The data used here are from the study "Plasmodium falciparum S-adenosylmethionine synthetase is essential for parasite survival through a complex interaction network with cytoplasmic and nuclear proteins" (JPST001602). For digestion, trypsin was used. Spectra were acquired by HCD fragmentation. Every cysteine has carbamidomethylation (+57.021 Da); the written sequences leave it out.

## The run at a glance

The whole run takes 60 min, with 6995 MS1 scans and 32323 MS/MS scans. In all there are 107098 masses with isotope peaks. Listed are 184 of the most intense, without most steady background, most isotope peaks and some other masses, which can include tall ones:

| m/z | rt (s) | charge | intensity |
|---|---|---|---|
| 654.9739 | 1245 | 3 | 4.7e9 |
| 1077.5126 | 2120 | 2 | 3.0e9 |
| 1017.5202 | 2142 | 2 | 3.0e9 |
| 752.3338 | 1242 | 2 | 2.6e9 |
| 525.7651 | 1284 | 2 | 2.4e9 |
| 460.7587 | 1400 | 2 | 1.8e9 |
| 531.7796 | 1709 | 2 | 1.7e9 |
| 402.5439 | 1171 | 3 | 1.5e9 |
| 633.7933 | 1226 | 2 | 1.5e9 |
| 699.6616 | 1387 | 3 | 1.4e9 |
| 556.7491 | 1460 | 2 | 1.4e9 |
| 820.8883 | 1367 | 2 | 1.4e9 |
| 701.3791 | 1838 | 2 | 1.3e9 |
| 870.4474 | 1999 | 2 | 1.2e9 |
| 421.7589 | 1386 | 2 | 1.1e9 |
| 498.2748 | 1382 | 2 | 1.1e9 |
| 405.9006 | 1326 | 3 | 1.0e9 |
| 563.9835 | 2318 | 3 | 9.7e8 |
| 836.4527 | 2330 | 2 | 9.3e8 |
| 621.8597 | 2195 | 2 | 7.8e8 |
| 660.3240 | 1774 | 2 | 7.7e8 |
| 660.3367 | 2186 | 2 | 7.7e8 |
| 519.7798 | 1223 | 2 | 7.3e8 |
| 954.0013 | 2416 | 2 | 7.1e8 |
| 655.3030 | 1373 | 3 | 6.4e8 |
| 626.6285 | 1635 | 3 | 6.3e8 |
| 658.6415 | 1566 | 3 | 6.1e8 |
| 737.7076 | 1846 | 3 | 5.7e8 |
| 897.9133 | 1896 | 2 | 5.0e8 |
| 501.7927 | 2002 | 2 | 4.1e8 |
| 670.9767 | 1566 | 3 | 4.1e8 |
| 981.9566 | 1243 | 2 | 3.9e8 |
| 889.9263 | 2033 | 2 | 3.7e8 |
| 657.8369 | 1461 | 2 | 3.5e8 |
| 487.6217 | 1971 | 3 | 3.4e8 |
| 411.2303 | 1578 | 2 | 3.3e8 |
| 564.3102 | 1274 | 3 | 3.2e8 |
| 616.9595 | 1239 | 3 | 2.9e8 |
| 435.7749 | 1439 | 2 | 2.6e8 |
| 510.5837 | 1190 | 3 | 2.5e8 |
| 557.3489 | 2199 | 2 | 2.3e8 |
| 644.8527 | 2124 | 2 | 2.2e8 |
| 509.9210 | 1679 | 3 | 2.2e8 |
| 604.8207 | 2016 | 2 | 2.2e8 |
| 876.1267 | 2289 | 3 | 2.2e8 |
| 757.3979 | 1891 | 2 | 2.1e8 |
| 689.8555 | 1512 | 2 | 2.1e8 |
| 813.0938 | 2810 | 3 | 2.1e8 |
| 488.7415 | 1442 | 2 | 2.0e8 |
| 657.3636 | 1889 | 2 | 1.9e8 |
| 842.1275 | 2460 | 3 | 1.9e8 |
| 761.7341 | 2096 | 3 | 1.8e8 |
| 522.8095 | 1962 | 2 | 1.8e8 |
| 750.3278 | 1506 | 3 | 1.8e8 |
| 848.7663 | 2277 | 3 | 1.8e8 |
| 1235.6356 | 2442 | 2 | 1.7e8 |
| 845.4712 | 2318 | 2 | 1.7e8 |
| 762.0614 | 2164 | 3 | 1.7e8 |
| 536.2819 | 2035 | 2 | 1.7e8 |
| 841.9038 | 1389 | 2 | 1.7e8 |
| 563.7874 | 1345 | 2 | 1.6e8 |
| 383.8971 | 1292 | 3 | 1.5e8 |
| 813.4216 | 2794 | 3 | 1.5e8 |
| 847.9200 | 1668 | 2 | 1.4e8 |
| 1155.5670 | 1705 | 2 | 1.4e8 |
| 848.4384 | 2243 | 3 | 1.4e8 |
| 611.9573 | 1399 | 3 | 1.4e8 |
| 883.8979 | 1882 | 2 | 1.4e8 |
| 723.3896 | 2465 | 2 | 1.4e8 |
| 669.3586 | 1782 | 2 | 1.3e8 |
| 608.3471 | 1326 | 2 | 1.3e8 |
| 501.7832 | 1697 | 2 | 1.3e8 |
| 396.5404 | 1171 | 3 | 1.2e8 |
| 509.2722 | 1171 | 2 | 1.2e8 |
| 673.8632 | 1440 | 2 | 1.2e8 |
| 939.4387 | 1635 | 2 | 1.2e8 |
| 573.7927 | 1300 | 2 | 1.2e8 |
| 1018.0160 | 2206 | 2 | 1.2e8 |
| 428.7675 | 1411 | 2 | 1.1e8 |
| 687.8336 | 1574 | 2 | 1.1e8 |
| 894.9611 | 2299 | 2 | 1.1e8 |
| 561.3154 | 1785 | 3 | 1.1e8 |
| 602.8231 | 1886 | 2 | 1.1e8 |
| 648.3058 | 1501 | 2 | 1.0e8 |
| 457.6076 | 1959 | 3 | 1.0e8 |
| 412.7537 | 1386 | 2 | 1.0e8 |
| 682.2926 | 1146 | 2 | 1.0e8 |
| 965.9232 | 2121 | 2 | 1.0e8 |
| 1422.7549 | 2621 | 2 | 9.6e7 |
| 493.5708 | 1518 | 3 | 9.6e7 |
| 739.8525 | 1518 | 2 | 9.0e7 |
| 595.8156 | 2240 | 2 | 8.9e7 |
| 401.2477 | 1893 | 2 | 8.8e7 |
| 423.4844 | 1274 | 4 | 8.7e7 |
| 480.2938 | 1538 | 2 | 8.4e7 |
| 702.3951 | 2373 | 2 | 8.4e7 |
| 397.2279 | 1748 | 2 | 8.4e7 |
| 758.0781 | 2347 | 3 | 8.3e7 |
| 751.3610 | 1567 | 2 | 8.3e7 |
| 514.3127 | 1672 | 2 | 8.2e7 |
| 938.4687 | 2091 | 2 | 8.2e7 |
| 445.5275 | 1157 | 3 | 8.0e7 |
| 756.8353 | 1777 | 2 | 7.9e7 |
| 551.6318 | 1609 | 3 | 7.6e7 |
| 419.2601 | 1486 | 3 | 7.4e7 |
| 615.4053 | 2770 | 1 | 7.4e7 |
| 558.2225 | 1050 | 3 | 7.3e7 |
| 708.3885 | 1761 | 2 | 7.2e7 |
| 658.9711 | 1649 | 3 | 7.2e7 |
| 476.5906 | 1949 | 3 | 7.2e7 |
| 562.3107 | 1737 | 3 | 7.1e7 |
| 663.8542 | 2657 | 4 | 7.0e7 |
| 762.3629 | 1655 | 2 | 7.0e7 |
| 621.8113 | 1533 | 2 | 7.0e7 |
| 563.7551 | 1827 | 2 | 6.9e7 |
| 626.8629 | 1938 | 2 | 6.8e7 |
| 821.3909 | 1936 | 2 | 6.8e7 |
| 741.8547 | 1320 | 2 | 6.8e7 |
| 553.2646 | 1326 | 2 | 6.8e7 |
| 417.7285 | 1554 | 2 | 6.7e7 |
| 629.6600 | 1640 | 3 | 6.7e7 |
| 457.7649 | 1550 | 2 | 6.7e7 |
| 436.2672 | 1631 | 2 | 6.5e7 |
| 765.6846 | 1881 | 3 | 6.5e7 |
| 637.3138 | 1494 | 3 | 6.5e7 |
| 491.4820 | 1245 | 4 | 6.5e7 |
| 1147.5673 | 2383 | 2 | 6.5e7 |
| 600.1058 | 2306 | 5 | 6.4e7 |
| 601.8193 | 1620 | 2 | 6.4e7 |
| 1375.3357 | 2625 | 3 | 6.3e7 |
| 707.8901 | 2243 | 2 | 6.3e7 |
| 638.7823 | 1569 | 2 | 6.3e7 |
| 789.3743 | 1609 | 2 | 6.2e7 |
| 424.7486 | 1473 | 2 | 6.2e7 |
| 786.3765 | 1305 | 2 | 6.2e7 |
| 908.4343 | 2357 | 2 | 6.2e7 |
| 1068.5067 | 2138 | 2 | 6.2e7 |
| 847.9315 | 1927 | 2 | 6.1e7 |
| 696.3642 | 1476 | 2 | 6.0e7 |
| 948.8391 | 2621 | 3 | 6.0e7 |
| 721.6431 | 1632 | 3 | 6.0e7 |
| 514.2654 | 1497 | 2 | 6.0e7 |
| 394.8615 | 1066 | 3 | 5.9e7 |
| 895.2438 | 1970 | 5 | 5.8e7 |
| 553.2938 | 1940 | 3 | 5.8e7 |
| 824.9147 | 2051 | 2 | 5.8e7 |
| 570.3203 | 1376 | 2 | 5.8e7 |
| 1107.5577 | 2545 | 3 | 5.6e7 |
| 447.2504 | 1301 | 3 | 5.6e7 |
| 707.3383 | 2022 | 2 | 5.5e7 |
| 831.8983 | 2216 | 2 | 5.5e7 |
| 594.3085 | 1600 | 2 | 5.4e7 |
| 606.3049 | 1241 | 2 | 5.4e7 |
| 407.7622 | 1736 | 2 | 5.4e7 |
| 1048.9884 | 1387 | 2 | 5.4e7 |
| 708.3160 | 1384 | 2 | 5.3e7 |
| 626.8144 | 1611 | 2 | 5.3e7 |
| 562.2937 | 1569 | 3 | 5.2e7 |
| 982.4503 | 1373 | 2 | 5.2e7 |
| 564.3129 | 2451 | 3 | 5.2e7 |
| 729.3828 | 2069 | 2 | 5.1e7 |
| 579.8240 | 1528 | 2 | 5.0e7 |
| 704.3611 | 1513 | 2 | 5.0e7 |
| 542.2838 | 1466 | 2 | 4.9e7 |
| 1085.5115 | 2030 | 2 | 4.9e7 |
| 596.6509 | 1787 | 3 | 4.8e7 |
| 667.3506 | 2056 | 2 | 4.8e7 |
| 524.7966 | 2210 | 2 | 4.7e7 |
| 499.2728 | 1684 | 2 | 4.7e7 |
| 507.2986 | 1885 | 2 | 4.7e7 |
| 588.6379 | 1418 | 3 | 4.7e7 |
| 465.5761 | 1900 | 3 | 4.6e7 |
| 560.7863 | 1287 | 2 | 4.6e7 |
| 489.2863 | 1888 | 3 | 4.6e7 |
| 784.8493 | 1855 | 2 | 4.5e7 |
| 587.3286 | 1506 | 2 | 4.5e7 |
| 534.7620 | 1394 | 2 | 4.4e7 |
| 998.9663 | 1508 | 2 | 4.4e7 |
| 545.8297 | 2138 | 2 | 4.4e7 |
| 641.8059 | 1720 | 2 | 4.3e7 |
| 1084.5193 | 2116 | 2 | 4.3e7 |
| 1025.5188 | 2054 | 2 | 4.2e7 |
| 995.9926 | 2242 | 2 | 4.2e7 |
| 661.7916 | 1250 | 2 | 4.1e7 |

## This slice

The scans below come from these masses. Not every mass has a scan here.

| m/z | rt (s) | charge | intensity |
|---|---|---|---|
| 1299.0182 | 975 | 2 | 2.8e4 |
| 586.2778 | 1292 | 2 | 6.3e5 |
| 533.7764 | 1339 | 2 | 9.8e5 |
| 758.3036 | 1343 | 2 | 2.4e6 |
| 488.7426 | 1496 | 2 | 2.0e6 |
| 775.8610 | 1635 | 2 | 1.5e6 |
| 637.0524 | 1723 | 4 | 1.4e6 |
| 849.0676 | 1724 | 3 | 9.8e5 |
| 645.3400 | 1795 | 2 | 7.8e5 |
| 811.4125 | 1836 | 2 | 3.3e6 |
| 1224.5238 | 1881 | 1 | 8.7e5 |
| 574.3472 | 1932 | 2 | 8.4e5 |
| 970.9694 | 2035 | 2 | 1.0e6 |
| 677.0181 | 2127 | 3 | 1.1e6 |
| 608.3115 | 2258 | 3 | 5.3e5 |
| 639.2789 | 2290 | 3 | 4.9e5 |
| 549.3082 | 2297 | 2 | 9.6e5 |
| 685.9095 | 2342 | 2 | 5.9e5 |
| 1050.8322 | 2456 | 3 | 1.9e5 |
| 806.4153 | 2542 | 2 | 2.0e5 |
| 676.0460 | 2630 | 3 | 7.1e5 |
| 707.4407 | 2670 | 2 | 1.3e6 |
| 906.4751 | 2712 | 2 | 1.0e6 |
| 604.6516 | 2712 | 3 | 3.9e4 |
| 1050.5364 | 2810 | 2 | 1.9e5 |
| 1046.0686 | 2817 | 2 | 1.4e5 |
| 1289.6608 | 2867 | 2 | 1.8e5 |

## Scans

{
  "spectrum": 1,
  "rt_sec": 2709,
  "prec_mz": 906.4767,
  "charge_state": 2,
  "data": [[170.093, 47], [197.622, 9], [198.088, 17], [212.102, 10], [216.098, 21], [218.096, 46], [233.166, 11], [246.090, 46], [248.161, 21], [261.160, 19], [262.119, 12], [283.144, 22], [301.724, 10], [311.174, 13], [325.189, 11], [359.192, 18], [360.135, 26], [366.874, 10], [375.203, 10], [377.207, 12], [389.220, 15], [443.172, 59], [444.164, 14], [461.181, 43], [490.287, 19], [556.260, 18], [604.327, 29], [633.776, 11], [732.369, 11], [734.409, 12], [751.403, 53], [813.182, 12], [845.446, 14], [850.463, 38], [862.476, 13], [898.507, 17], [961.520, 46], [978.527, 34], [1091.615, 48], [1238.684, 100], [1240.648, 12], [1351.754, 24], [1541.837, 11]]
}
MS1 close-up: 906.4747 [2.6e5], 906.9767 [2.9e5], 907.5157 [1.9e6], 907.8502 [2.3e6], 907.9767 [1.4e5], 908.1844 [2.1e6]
Assignment: NMNTIFLQVFNIETK - high
Fragment matches: 248.161 (y2), 377.207 (y3), 490.287 (y4), 604.327 (y5), 751.403 (y6), 850.463 (y7), 978.527 (y8), 1091.615 (y9), 1238.684 (y10), 1351.754 (y11), 246.090 (b2), 360.135 (b3), 461.181 (b4), 359.192 (y3-H2O), 443.172 (b4-H2O), 556.260 (b5-H2O), 218.096 (a2), 198.088 (internal NT-H2O), 216.098 (internal NT), 233.166 (internal IF-CO), 261.160 (internal IF), 262.119 (internal FN), 375.203 (internal QVF), 389.220 (internal FLQ)

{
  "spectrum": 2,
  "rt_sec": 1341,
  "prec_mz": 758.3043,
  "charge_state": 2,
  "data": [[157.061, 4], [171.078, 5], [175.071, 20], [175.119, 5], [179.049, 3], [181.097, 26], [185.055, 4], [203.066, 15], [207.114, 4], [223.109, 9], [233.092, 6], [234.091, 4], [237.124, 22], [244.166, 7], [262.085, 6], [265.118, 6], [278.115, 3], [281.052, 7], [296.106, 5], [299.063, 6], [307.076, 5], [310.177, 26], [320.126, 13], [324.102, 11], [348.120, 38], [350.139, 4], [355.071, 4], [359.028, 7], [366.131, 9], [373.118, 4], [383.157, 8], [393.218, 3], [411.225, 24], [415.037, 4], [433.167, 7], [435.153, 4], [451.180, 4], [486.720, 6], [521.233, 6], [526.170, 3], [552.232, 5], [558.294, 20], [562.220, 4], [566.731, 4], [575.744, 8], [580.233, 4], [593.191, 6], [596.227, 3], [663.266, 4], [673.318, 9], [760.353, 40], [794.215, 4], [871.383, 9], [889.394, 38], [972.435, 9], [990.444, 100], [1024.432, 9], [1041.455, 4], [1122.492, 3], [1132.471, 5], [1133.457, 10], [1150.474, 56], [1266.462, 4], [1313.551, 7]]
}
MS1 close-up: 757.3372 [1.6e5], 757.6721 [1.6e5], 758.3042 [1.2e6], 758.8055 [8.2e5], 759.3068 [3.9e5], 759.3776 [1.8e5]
Assignment: DSYCTESDFTYK - high
Fragment matches: 310.177 (y2), 411.225 (y3), 558.294 (y4), 673.318 (y5), 760.353 (y6), 889.394 (y7), 990.444 (y8), 1150.474 (y9), 575.744 (y9^2), 1313.551 (y10), 203.066 (b2), 366.131 (b3), 393.218 (y3-H2O), 871.383 (y7-H2O), 972.435 (y8-H2O), 486.720 (y8-H2O^2), 1132.471 (y9-H2O), 1133.457 (y9-NH3), 566.731 (y9-H2O^2), 185.055 (b2-H2O), 348.120 (b3-H2O), 175.071 (a2), 234.091 (internal CT-CO), 237.124 (internal TY-CO), 262.085 (internal CT), 265.118 (internal TY), 296.106 (internal YC-CO), 324.102 (internal YC), 451.180 (internal SDFT)

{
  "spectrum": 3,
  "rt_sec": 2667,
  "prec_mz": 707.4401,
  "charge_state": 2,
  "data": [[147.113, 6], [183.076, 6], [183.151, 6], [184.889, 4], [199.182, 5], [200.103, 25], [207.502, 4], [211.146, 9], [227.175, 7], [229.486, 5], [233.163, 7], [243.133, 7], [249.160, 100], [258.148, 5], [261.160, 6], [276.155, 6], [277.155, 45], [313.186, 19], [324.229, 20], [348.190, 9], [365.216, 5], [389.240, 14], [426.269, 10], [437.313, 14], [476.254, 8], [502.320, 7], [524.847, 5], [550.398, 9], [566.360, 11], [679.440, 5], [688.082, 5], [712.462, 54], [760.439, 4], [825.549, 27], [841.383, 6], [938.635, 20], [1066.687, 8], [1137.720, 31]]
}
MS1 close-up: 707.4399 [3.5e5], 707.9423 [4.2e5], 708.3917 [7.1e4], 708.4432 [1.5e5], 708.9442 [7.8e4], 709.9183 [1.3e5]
Assignment: YIAQILPLILEK - high
Fragment matches: 147.113 (y1), 276.155 (y2), 389.240 (y3), 502.320 (y4), 712.462 (y6), 825.549 (y7), 938.635 (y8), 1066.687 (y9), 1137.720 (y10), 277.155 (b2), 348.190 (b3), 476.254 (b4), 258.148 (y2-H2O), 524.847 (y9-H2O^2), 249.160 (a2), 183.151 (internal LP-CO), 199.182 (internal IL-CO), 200.103 (internal AQ), 211.146 (internal LP), 227.175 (internal IL), 243.133 (internal LE), 313.186 (internal IAQ), 324.229 (internal ILP), 426.269 (internal IAQI), 437.313 (internal ILPL)

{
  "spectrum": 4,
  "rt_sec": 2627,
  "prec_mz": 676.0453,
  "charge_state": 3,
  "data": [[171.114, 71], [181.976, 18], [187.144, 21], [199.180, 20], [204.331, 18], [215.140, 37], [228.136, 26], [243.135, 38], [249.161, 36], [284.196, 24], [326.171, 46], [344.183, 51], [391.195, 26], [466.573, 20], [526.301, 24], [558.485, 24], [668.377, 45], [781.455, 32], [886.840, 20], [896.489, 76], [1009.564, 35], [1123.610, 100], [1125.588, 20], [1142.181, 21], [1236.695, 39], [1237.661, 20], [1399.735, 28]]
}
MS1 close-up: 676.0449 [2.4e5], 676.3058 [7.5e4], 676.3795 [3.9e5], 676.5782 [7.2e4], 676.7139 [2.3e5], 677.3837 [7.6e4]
Assignment: AVLETLYINLDLAAEHLK - high
Fragment matches: 526.301 (y4), 668.377 (y6), 781.455 (y7), 896.489 (y8), 1009.564 (y9), 1123.610 (y10), 1236.695 (y11), 1399.735 (y12), 171.114 (b2), 284.196 (b3), 326.171 (y6-NH3^2), 187.144 (internal TL-CO), 215.140 (internal TL), 228.136 (internal IN), 243.135 (internal LE), 344.183 (internal LET), 391.195 (internal YIN)

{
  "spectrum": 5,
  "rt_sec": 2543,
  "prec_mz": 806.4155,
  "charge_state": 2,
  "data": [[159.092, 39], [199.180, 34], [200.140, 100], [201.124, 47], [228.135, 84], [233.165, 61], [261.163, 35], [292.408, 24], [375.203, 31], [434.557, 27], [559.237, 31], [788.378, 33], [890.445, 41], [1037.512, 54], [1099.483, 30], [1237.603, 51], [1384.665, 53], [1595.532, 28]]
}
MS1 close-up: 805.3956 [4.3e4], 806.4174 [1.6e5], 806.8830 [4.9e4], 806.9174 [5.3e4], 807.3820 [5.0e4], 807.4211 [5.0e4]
Assignment: NLFSLFNYIDHTK - fairly high
Fragment matches: 890.445 (y7), 1037.512 (y8), 1237.603 (y10), 1384.665 (y11), 228.135 (b2), 375.203 (b3), 200.140 (a2), 201.124 (internal SL), 233.165 (internal LF-CO), 261.163 (internal LF)

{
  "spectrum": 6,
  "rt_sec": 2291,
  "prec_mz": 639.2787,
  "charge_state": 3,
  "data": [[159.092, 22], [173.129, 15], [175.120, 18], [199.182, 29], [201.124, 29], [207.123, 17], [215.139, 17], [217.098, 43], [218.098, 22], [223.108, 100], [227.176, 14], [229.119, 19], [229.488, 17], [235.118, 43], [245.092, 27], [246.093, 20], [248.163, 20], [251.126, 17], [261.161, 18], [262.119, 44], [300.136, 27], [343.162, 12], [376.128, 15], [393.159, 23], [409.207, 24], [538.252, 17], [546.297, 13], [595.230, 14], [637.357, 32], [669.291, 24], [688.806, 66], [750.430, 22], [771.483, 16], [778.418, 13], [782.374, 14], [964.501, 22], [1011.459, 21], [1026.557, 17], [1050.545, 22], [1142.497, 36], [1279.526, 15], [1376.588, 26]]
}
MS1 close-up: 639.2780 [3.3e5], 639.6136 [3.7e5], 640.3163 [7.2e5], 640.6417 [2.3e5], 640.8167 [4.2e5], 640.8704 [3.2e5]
Assignment: FNMFPHMNDIMEFDK - high
Fragment matches: 409.207 (y3), 538.252 (y4), 669.291 (y5), 782.374 (y6), 1011.459 (y8), 1142.497 (y9), 1279.526 (y10), 1376.588 (y11), 688.806 (y11^2), 262.119 (b2), 393.159 (b3), 245.092 (b2-NH3), 376.128 (b3-NH3), 343.162 (internal NDI), 595.230 (internal PHMND)

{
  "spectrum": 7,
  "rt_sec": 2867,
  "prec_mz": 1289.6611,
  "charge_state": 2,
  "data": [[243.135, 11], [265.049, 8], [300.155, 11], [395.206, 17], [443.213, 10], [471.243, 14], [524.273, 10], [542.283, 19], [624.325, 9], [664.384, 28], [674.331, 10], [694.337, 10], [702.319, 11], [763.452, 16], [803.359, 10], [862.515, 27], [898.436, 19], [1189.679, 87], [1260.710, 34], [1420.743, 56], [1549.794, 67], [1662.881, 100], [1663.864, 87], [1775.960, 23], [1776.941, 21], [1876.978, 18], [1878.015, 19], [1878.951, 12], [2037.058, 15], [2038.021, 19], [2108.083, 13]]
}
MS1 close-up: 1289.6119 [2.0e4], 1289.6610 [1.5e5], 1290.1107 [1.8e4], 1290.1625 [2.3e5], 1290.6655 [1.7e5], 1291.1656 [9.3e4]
Assignment: EIVEACTIIECAPMVVVGIVGYR - high
Fragment matches: 395.206 (y3), 664.384 (y6), 763.452 (y7), 862.515 (y8), 1189.679 (y11), 1260.710 (y12), 1420.743 (y13), 1549.794 (y14), 1662.881 (y15), 1775.960 (y16), 1876.978 (y17), 2037.058 (y18), 2108.083 (y19), 243.135 (b2), 471.243 (b4), 542.283 (b5), 702.319 (b6), 803.359 (b7), 524.273 (b5-H2O), 898.436 (b8-H2O), 300.155 (internal VEA)

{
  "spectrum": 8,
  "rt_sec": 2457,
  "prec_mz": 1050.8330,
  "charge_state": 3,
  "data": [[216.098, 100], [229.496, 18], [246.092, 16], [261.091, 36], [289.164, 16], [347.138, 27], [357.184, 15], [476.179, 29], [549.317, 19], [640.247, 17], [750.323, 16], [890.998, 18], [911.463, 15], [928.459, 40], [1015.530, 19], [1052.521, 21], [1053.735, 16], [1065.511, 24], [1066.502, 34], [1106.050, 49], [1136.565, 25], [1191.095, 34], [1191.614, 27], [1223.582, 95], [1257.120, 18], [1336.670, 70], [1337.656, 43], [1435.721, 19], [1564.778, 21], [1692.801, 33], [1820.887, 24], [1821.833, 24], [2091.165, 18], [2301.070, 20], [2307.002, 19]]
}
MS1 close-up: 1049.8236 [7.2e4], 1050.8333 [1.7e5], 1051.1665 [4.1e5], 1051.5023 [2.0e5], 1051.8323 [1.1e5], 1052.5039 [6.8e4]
Assignment: TNMEYMGIINYQEQVISAHSYELFNR - high
Fragment matches: 289.164 (y2), 549.317 (y4), 928.459 (y7), 1065.511 (y8), 1136.565 (y9), 1223.582 (y10), 1336.670 (y11), 1435.721 (y12), 1692.801 (y14), 1820.887 (y15), 1106.050 (y18^2), 1191.095 (y20^2), 216.098 (b2), 347.138 (b3), 476.179 (b4), 246.092 (internal NM), 261.091 (internal ME)

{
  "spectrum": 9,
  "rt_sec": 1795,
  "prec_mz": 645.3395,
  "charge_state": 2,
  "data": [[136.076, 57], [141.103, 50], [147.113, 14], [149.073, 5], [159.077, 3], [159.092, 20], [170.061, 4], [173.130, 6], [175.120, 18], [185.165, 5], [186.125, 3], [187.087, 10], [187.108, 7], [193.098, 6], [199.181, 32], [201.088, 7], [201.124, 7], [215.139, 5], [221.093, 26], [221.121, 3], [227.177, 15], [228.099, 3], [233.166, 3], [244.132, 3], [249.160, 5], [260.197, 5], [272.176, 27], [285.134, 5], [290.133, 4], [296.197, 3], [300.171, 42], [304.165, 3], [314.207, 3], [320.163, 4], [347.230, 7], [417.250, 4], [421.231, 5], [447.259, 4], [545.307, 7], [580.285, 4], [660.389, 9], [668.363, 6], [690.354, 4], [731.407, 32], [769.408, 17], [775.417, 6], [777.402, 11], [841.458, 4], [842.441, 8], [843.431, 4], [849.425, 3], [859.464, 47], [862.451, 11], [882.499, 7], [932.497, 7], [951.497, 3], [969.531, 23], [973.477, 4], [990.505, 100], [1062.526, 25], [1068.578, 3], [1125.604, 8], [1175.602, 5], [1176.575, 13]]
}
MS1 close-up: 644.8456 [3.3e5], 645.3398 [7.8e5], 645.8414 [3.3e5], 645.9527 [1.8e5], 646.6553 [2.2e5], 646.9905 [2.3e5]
Assignment: IWMQSVQLER - high
Fragment matches: 175.120 (y1), 304.165 (y2), 417.250 (y3), 545.307 (y4), 731.407 (y6), 859.464 (y7), 990.505 (y8), 1176.575 (y9), 300.171 (b2), 841.458 (y7-H2O), 842.441 (y7-NH3), 421.231 (y7-H2O^2), 973.477 (y8-NH3), 580.285 (y9-NH3^2), 272.176 (a2), 187.108 (internal SV), 159.092 (immonium W)
Probable second peptide in the scan: ILAESDGIMIAR [z=2] - 227.177 (b2), 660.389 (y6), 775.417 (y7), 862.451 (y8), 1062.526 (y10)

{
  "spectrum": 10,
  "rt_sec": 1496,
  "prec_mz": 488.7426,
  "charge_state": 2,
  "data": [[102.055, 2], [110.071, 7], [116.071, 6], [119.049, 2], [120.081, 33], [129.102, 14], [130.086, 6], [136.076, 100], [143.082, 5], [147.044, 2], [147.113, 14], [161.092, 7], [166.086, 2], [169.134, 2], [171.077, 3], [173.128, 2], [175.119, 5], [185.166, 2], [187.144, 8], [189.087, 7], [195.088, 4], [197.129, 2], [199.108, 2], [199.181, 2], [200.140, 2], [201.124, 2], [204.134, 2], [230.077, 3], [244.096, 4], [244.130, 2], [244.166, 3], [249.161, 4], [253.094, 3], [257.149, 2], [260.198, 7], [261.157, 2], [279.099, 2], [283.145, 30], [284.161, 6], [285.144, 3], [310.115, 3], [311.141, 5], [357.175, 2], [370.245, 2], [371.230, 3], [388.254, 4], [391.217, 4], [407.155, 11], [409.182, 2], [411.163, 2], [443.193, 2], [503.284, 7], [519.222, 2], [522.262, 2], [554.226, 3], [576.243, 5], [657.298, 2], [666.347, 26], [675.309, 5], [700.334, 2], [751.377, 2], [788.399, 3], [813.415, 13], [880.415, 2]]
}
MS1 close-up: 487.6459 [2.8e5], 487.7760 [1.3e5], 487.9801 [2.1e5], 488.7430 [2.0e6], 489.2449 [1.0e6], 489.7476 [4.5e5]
Assignment: YFYDQIK - high
Fragment matches: 147.113 (y1), 260.198 (y2), 388.254 (y3), 503.284 (y4), 666.347 (y5), 813.415 (y6), 311.141 (b2), 129.102 (y1-H2O), 130.086 (y1-NH3), 370.245 (y3-H2O), 371.230 (y3-NH3), 283.145 (a2), 279.099 (internal YD), 357.175 (internal DQI), 407.155 (internal YDQ), 554.226 (internal FYDQ), 120.081 (immonium F), 136.076 (immonium Y)

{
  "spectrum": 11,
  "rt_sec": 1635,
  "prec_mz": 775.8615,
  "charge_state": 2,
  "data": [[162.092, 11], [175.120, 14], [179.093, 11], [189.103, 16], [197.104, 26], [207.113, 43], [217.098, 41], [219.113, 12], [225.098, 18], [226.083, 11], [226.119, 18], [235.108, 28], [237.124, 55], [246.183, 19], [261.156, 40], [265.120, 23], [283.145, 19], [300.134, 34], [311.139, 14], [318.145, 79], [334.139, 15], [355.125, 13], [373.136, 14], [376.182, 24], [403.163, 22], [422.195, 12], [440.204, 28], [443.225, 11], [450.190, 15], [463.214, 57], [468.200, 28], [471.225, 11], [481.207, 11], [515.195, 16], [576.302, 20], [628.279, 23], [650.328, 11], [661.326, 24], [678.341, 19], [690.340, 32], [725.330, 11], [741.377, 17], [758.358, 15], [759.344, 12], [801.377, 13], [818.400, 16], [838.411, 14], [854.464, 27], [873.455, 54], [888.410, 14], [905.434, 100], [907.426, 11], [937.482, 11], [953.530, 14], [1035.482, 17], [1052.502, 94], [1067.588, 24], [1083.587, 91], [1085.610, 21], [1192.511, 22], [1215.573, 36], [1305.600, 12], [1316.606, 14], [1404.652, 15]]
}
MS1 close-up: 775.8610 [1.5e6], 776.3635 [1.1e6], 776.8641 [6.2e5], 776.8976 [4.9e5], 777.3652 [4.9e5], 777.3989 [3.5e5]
Assignment: FSTYFSQNLSDNK - high
Fragment matches: 261.156 (y2), 376.182 (y3), 463.214 (y4), 576.302 (y5), 690.340 (y6), 818.400 (y7), 905.434 (y8), 1052.502 (y9), 1215.573 (y10), 1316.606 (y11), 235.108 (b2), 801.377 (y7-NH3), 888.410 (y8-NH3), 1035.482 (y9-NH3), 217.098 (b2-H2O), 318.145 (b3-H2O), 481.207 (b4-H2O), 628.279 (b5-H2O), 207.113 (a2), 237.124 (internal TY-CO), 265.120 (internal TY), 283.145 (internal YF-CO), 311.139 (internal YF), 443.225 (internal SQNL)

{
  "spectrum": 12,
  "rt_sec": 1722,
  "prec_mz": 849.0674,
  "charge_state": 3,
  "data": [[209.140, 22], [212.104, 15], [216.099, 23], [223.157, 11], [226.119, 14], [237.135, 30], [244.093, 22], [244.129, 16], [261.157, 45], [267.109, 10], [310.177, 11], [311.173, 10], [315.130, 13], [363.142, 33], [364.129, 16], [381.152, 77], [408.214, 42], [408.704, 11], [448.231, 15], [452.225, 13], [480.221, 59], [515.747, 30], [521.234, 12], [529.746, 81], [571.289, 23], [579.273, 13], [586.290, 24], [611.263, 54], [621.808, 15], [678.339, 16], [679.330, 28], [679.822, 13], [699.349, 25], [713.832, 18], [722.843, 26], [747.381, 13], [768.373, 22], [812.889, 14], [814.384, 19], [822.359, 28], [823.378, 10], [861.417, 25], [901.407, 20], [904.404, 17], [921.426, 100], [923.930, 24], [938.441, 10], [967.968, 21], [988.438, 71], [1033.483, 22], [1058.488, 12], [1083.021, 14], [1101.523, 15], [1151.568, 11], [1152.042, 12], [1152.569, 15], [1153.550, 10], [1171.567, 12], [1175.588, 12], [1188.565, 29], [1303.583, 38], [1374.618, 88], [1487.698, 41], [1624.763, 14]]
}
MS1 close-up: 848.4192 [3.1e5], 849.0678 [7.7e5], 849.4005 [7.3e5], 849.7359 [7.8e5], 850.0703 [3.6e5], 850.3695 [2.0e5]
Assignment: NEHVMPNVHIADSISSDQYFNK - high
Fragment matches: 261.157 (y2), 571.289 (y4), 699.349 (y5), 901.407 (y7), 988.438 (y8), 1101.523 (y9), 1188.565 (y10), 1303.583 (y11), 1374.618 (y12), 1487.698 (y13), 1624.763 (y14), 812.889 (y14^2), 967.968 (y17^2), 1033.483 (y18^2), 1083.021 (y19^2), 244.093 (b2), 381.152 (b3), 480.221 (b4), 611.263 (b5), 822.359 (b7), 921.426 (b8), 1058.488 (b9), 529.746 (b9^2), 1171.567 (b10), 586.290 (b10^2), 621.808 (b11^2), 722.843 (b13^2), 923.930 (b17^2), 244.129 (y2-NH3), 363.142 (b3-H2O), 364.129 (b3-NH3), 904.404 (b8-NH3), 521.234 (b9-NH3^2), 1153.550 (b10-H2O), 713.832 (b13-H2O^2), 216.099 (a2), 452.225 (a4), 209.140 (internal HV-CO), 212.104 (internal PN), 237.135 (internal HV), 267.109 (internal EH), 311.173 (internal PNV), 448.231 (internal PNVH)

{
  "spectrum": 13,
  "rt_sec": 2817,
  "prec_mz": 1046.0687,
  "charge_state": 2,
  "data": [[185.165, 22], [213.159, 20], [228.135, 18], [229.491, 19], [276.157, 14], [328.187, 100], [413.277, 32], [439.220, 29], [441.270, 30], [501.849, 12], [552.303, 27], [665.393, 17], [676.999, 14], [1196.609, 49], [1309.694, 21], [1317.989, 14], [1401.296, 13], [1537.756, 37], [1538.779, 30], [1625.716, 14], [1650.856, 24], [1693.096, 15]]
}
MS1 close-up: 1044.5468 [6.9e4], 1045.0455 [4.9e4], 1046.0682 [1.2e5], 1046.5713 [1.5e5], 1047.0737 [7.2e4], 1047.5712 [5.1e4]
Assignment: VLDIINNLTESVDILYEK - high
Fragment matches: 276.157 (y2), 439.220 (y3), 552.303 (y4), 665.393 (y5), 1196.609 (y10), 1309.694 (y11), 1537.756 (y13), 1650.856 (y14), 213.159 (b2), 328.187 (b3), 441.270 (b4), 185.165 (a2), 413.277 (a4), 228.135 (internal IN)

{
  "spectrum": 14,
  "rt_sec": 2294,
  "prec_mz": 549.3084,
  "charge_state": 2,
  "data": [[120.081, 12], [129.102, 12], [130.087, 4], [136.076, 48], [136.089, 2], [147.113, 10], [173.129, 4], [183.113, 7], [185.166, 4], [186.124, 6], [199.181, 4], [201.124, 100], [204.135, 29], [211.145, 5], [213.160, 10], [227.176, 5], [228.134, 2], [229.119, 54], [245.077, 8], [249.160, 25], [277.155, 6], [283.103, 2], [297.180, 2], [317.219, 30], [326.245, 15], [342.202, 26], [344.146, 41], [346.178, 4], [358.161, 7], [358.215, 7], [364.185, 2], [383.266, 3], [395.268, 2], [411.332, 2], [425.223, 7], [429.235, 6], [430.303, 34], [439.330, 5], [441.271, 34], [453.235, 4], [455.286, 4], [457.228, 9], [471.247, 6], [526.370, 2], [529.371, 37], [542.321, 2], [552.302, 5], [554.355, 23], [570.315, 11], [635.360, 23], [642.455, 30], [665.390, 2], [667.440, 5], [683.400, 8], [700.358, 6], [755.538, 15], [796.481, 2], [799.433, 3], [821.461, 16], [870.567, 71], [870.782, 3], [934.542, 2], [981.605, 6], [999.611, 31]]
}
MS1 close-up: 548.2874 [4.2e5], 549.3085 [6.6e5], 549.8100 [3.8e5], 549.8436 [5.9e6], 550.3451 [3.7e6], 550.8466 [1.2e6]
Assignment: YLSVPLFMK - high
Fragment matches: 147.113 (y1), 425.223 (y3), 635.360 (y5), 821.461 (y7), 934.542 (y8), 277.155 (b2), 364.185 (b3), 129.102 (y1-H2O), 130.087 (y1-NH3), 346.178 (b3-H2O), 249.160 (a2), 120.081 (immonium F), 136.076 (immonium Y)
Probable second peptide in the scan: VEDLIVLLGK [z=2] - 204.135 (y2), 229.119 (b2), 317.219 (y3), 344.146 (b3), 430.303 (y4), 457.228 (b4), 529.371 (y5), 570.315 (b5), 642.455 (y6), 755.538 (y7), 870.567 (y8), 999.611 (y9)

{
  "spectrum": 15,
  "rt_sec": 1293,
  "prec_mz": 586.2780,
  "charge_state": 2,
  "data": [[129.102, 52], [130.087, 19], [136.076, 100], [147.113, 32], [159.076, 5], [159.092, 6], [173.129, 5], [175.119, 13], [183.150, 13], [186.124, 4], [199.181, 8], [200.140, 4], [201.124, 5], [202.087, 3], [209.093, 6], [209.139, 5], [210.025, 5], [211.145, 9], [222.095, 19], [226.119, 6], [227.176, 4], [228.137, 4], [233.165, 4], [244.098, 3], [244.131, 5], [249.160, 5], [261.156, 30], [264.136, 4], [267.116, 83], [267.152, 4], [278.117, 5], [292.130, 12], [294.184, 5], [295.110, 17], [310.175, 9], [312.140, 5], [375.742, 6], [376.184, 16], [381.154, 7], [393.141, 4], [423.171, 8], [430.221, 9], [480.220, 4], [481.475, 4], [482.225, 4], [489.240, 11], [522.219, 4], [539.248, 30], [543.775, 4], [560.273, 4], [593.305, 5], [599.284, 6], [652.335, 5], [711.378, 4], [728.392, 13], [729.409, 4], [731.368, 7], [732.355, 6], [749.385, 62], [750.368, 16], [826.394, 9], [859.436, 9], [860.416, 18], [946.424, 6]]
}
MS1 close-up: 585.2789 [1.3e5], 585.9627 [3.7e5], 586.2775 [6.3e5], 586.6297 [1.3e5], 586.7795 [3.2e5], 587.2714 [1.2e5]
Assignment: MYQPIYDNK - high
Fragment matches: 147.113 (y1), 261.156 (y2), 376.184 (y3), 539.248 (y4), 652.335 (y5), 749.385 (y6), 295.110 (b2), 423.171 (b3), 129.102 (y1-H2O), 130.087 (y1-NH3), 244.131 (y2-NH3), 522.219 (y4-NH3), 731.368 (y6-H2O), 732.355 (y6-NH3), 859.436 (y7-H2O), 860.416 (y7-NH3), 430.221 (y7-H2O^2), 267.116 (a2), 183.150 (internal PI-CO), 211.145 (internal PI), 226.119 (internal QP), 264.136 (internal YQ-CO), 292.130 (internal YQ), 393.141 (internal YDN), 136.076 (immonium Y)
Probable second peptide in the scan: NEHVISLHDTSNVYK [z=3] - 310.175 (y2), 381.154 (b3), 480.220 (b4), 593.305 (b5), 826.394 (y7)

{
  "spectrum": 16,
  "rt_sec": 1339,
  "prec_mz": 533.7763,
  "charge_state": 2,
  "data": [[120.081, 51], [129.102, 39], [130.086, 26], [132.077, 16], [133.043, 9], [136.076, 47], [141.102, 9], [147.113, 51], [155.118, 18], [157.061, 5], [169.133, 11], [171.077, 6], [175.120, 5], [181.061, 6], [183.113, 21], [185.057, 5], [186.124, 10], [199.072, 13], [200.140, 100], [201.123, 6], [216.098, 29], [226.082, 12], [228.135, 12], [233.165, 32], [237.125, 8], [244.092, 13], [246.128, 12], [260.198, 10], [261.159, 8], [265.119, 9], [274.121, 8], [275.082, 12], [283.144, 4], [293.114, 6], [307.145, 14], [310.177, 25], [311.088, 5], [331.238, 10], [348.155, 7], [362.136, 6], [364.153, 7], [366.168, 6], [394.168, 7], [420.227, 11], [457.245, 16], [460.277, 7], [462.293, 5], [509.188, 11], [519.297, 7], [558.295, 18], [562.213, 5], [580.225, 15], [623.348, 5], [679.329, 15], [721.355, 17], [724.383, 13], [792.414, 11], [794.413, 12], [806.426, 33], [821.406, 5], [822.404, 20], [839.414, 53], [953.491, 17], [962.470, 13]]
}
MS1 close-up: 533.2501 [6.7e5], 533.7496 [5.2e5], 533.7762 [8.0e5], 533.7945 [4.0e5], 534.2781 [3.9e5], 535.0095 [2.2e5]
Assignment: NIDTYEAIK - high
Fragment matches: 147.113 (y1), 260.198 (y2), 331.238 (y3), 460.277 (y4), 623.348 (y5), 724.383 (y6), 839.414 (y7), 228.135 (b2), 129.102 (y1-H2O), 130.086 (y1-NH3), 821.406 (y7-H2O), 822.404 (y7-NH3), 200.140 (a2), 364.153 (internal YEA), 509.188 (internal DTYE), 136.076 (immonium Y)

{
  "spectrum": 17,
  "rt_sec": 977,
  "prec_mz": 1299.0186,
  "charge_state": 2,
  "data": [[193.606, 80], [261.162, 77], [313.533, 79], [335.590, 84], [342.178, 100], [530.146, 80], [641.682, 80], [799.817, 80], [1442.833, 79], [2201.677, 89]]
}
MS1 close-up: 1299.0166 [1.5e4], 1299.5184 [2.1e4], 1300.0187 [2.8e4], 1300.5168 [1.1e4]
Assignment: INNIYNNNNNCDNNNCDNNNR - very low
Fragment matches: 342.178 (b3)

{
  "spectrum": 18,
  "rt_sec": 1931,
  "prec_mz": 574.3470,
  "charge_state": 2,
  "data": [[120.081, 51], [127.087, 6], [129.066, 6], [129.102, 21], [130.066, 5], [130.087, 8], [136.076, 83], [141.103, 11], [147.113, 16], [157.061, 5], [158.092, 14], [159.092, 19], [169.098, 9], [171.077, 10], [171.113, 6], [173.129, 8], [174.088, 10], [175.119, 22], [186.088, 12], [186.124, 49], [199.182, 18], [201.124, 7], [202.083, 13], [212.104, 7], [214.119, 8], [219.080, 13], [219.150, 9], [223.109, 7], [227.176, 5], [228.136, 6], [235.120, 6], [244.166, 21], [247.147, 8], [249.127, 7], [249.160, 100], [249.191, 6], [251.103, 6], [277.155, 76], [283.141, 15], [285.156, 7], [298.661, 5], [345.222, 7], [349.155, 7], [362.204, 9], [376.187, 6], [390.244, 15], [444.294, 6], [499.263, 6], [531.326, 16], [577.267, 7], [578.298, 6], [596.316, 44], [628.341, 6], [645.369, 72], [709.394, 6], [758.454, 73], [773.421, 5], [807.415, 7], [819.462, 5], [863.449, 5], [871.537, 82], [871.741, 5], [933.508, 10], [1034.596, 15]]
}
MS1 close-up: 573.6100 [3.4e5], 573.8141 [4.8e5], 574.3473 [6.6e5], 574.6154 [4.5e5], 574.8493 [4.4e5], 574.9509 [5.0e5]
Assignment: LYLINSVAVR - high
Fragment matches: 175.119 (y1), 345.222 (y3), 444.294 (y4), 531.326 (y5), 645.369 (y6), 758.454 (y7), 871.537 (y8), 1034.596 (y9), 277.155 (b2), 158.092 (y1-NH3), 628.341 (y6-NH3), 249.160 (a2), 171.113 (internal VA), 174.088 (internal NS-CO), 199.182 (internal LI-CO), 202.083 (internal NS), 227.176 (internal LI), 228.136 (internal IN), 136.076 (immonium Y)

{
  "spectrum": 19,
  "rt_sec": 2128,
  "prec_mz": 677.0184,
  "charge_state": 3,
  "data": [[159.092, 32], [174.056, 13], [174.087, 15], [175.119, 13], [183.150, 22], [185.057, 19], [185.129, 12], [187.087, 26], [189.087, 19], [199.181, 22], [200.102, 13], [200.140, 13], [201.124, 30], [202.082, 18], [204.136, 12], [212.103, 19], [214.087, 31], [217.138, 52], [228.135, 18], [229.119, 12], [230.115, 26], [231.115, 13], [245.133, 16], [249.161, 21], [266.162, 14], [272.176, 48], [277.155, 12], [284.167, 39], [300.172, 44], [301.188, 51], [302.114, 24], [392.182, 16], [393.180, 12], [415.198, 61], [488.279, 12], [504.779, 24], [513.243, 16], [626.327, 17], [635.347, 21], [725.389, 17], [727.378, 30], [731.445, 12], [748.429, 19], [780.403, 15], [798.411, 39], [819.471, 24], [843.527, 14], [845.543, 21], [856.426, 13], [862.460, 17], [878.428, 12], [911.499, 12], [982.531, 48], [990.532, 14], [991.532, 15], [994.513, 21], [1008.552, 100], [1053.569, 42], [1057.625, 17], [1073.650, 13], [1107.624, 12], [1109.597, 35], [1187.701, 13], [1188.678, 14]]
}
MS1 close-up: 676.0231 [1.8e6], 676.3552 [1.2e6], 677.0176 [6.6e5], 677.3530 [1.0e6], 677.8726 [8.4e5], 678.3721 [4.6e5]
Assignment: LWDIYTQTPIATLNDHK - high
Fragment matches: 200.102 (y3^2), 513.243 (y4), 626.327 (y5), 727.378 (y6), 798.411 (y7), 911.499 (y8), 1008.552 (y9), 504.779 (y9^2), 1109.597 (y10), 300.172 (b2), 415.198 (b3), 266.162 (y2-H2O), 780.403 (y7-H2O), 990.532 (y9-H2O), 991.532 (y9-NH3), 272.176 (a2), 392.182 (internal DIY), 393.180 (internal YTQ), 159.092 (immonium W)

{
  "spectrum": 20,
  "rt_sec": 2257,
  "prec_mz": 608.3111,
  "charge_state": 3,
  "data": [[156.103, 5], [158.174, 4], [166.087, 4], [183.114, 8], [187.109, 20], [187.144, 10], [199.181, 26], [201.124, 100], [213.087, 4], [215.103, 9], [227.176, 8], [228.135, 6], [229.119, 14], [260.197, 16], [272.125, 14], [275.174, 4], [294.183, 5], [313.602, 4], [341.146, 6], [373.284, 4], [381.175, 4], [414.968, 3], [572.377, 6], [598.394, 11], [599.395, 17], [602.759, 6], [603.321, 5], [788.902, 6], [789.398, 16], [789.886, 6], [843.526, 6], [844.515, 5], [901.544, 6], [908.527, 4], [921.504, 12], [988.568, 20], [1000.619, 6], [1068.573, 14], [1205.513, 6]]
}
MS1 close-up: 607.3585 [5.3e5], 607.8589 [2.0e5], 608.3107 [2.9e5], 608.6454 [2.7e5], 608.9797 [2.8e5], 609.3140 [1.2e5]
Assignment: DLQNFHFSFDQAIIK - high
Fragment matches: 260.197 (y2), 373.284 (y3), 187.144 (y3^2), 572.377 (y5), 921.504 (y8), 1068.573 (y9), 603.321 (y10^2), 229.119 (b2), 788.902 (y13-H2O^2), 789.398 (y13-NH3^2), 201.124 (a2), 199.181 (internal II-CO), 227.176 (internal II)

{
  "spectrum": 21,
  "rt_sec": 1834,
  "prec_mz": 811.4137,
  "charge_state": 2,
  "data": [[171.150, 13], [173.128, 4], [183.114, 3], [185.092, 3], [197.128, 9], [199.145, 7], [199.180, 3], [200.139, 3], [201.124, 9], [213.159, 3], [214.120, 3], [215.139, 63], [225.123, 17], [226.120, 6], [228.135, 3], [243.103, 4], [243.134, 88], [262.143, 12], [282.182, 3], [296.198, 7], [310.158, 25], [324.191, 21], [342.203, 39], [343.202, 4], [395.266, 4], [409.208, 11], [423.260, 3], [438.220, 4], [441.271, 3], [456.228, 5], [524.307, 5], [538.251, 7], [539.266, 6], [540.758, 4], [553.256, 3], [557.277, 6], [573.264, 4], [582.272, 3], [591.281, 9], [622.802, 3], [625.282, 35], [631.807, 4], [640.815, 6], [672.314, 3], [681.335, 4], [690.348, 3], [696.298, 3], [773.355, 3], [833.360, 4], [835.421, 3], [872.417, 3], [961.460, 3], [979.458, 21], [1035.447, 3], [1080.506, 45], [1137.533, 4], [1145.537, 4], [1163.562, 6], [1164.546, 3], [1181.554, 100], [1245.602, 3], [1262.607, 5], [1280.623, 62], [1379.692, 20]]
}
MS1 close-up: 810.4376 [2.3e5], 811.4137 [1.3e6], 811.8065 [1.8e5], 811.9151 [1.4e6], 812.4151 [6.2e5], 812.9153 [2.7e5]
Assignment: ELVVTTK[+226.0776]SEFDK - fairly high
Fragment matches: 262.143 (y2), 409.208 (y3), 538.251 (y4), 625.282 (y5), 979.458 (y6), 1080.506 (y7), 540.758 (y7^2), 1181.554 (y8), 591.281 (y8^2), 1280.623 (y9), 640.815 (y9^2), 1379.692 (y10), 690.348 (y10^2), 243.134 (b2), 342.203 (b3), 441.271 (b4), 582.272 (y8-H2O^2), 1262.607 (y9-H2O), 631.807 (y9-H2O^2), 225.123 (b2-H2O), 324.191 (b3-H2O), 423.260 (b4-H2O), 524.307 (b5-H2O), 215.139 (a2), 171.150 (internal VV-CO), 173.128 (internal VT-CO), 183.114 (internal VT-H2O), 199.145 (internal VV), 201.124 (internal VT), 213.159 (internal LV), 438.220 (internal TK[+226.0776]-H2O), 456.228 (internal TK[+226.0776]), 539.266 (internal TTK[+226.0776]-H2O), 557.277 (internal TTK[+226.0776])

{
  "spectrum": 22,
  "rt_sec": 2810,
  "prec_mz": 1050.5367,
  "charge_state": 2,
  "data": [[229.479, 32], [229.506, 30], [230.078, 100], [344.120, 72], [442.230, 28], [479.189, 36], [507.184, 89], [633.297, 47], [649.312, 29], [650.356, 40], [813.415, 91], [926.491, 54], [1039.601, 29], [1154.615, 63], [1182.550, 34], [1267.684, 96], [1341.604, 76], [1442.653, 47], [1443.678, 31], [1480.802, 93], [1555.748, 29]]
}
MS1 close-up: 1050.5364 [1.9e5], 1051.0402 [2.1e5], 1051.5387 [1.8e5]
Assignment: NDNYINVLDIIYFENLK - high
Fragment matches: 650.356 (y5), 813.415 (y6), 926.491 (y7), 1039.601 (y8), 1154.615 (y9), 1267.684 (y10), 1480.802 (y12), 230.078 (b2), 344.120 (b3), 507.184 (b4), 479.189 (a4), 442.230 (internal NVLD)

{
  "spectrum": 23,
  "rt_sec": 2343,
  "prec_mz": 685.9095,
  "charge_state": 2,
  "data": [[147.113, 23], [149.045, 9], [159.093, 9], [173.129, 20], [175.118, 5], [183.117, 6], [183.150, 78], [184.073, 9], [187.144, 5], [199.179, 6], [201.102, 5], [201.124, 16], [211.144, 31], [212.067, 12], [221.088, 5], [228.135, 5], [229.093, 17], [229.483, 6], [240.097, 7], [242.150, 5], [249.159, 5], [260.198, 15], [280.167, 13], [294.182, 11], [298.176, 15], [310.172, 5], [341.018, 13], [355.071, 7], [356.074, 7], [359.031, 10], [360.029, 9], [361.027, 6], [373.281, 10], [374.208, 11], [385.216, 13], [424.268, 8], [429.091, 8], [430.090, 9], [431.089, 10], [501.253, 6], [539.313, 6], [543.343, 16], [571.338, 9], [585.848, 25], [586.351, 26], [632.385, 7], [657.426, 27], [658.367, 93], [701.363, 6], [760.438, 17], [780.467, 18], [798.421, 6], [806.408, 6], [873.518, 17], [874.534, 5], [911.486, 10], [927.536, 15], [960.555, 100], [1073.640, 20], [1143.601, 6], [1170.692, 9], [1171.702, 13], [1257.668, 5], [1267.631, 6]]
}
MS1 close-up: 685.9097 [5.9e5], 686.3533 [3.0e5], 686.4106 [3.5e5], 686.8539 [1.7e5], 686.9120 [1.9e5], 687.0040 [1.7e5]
Assignment: LSPISLQCVLLK - high
Fragment matches: 147.113 (y1), 260.198 (y2), 373.281 (y3), 632.385 (y5), 760.438 (y6), 873.518 (y7), 960.555 (y8), 1073.640 (y9), 1170.692 (y10), 585.848 (y10^2), 201.124 (b2), 298.176 (b3), 280.167 (b3-H2O), 173.129 (a2), 501.253 (internal LQCV), 586.351 (y10^2+i), 1171.702 (y10+i)

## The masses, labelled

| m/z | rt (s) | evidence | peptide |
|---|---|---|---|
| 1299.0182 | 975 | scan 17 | INNIYNNNNNCDNNNCDNNNR (only a guess) |
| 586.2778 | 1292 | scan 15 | MYQPIYDNK |
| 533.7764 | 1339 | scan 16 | NIDTYEAIK |
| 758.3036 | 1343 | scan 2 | DSYCTESDFTYK |
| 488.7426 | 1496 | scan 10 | YFYDQIK |
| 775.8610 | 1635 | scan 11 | FSTYFSQNLSDNK |
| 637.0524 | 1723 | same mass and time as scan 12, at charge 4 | NEHVMPNVHIADSISSDQYFNK |
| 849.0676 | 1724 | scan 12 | NEHVMPNVHIADSISSDQYFNK |
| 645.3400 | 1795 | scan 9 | IWMQSVQLER |
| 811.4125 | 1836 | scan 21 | ELVVTTK[+226.0776]SEFDK |
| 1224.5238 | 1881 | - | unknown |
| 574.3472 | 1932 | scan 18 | LYLINSVAVR |
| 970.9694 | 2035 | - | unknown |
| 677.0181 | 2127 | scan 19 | LWDIYTQTPIATLNDHK |
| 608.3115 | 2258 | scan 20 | DLQNFHFSFDQAIIK |
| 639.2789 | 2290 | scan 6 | FNMFPHMNDIMEFDK |
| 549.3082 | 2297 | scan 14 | YLSVPLFMK |
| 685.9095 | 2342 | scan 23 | LSPISLQCVLLK |
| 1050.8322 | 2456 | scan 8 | TNMEYMGIINYQEQVISAHSYELFNR |
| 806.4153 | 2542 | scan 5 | NLFSLFNYIDHTK |
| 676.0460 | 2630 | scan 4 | AVLETLYINLDLAAEHLK |
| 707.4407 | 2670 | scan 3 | YIAQILPLILEK |
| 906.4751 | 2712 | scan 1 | NMNTIFLQVFNIETK |
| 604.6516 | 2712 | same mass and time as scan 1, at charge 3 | NMNTIFLQVFNIETK |
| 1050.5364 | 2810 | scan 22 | NDNYINVLDIIYFENLK |
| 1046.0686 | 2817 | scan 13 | VLDIINNLTESVDILYEK |
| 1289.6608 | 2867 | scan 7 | EIVEACTIIECAPMVVVGIVGYR |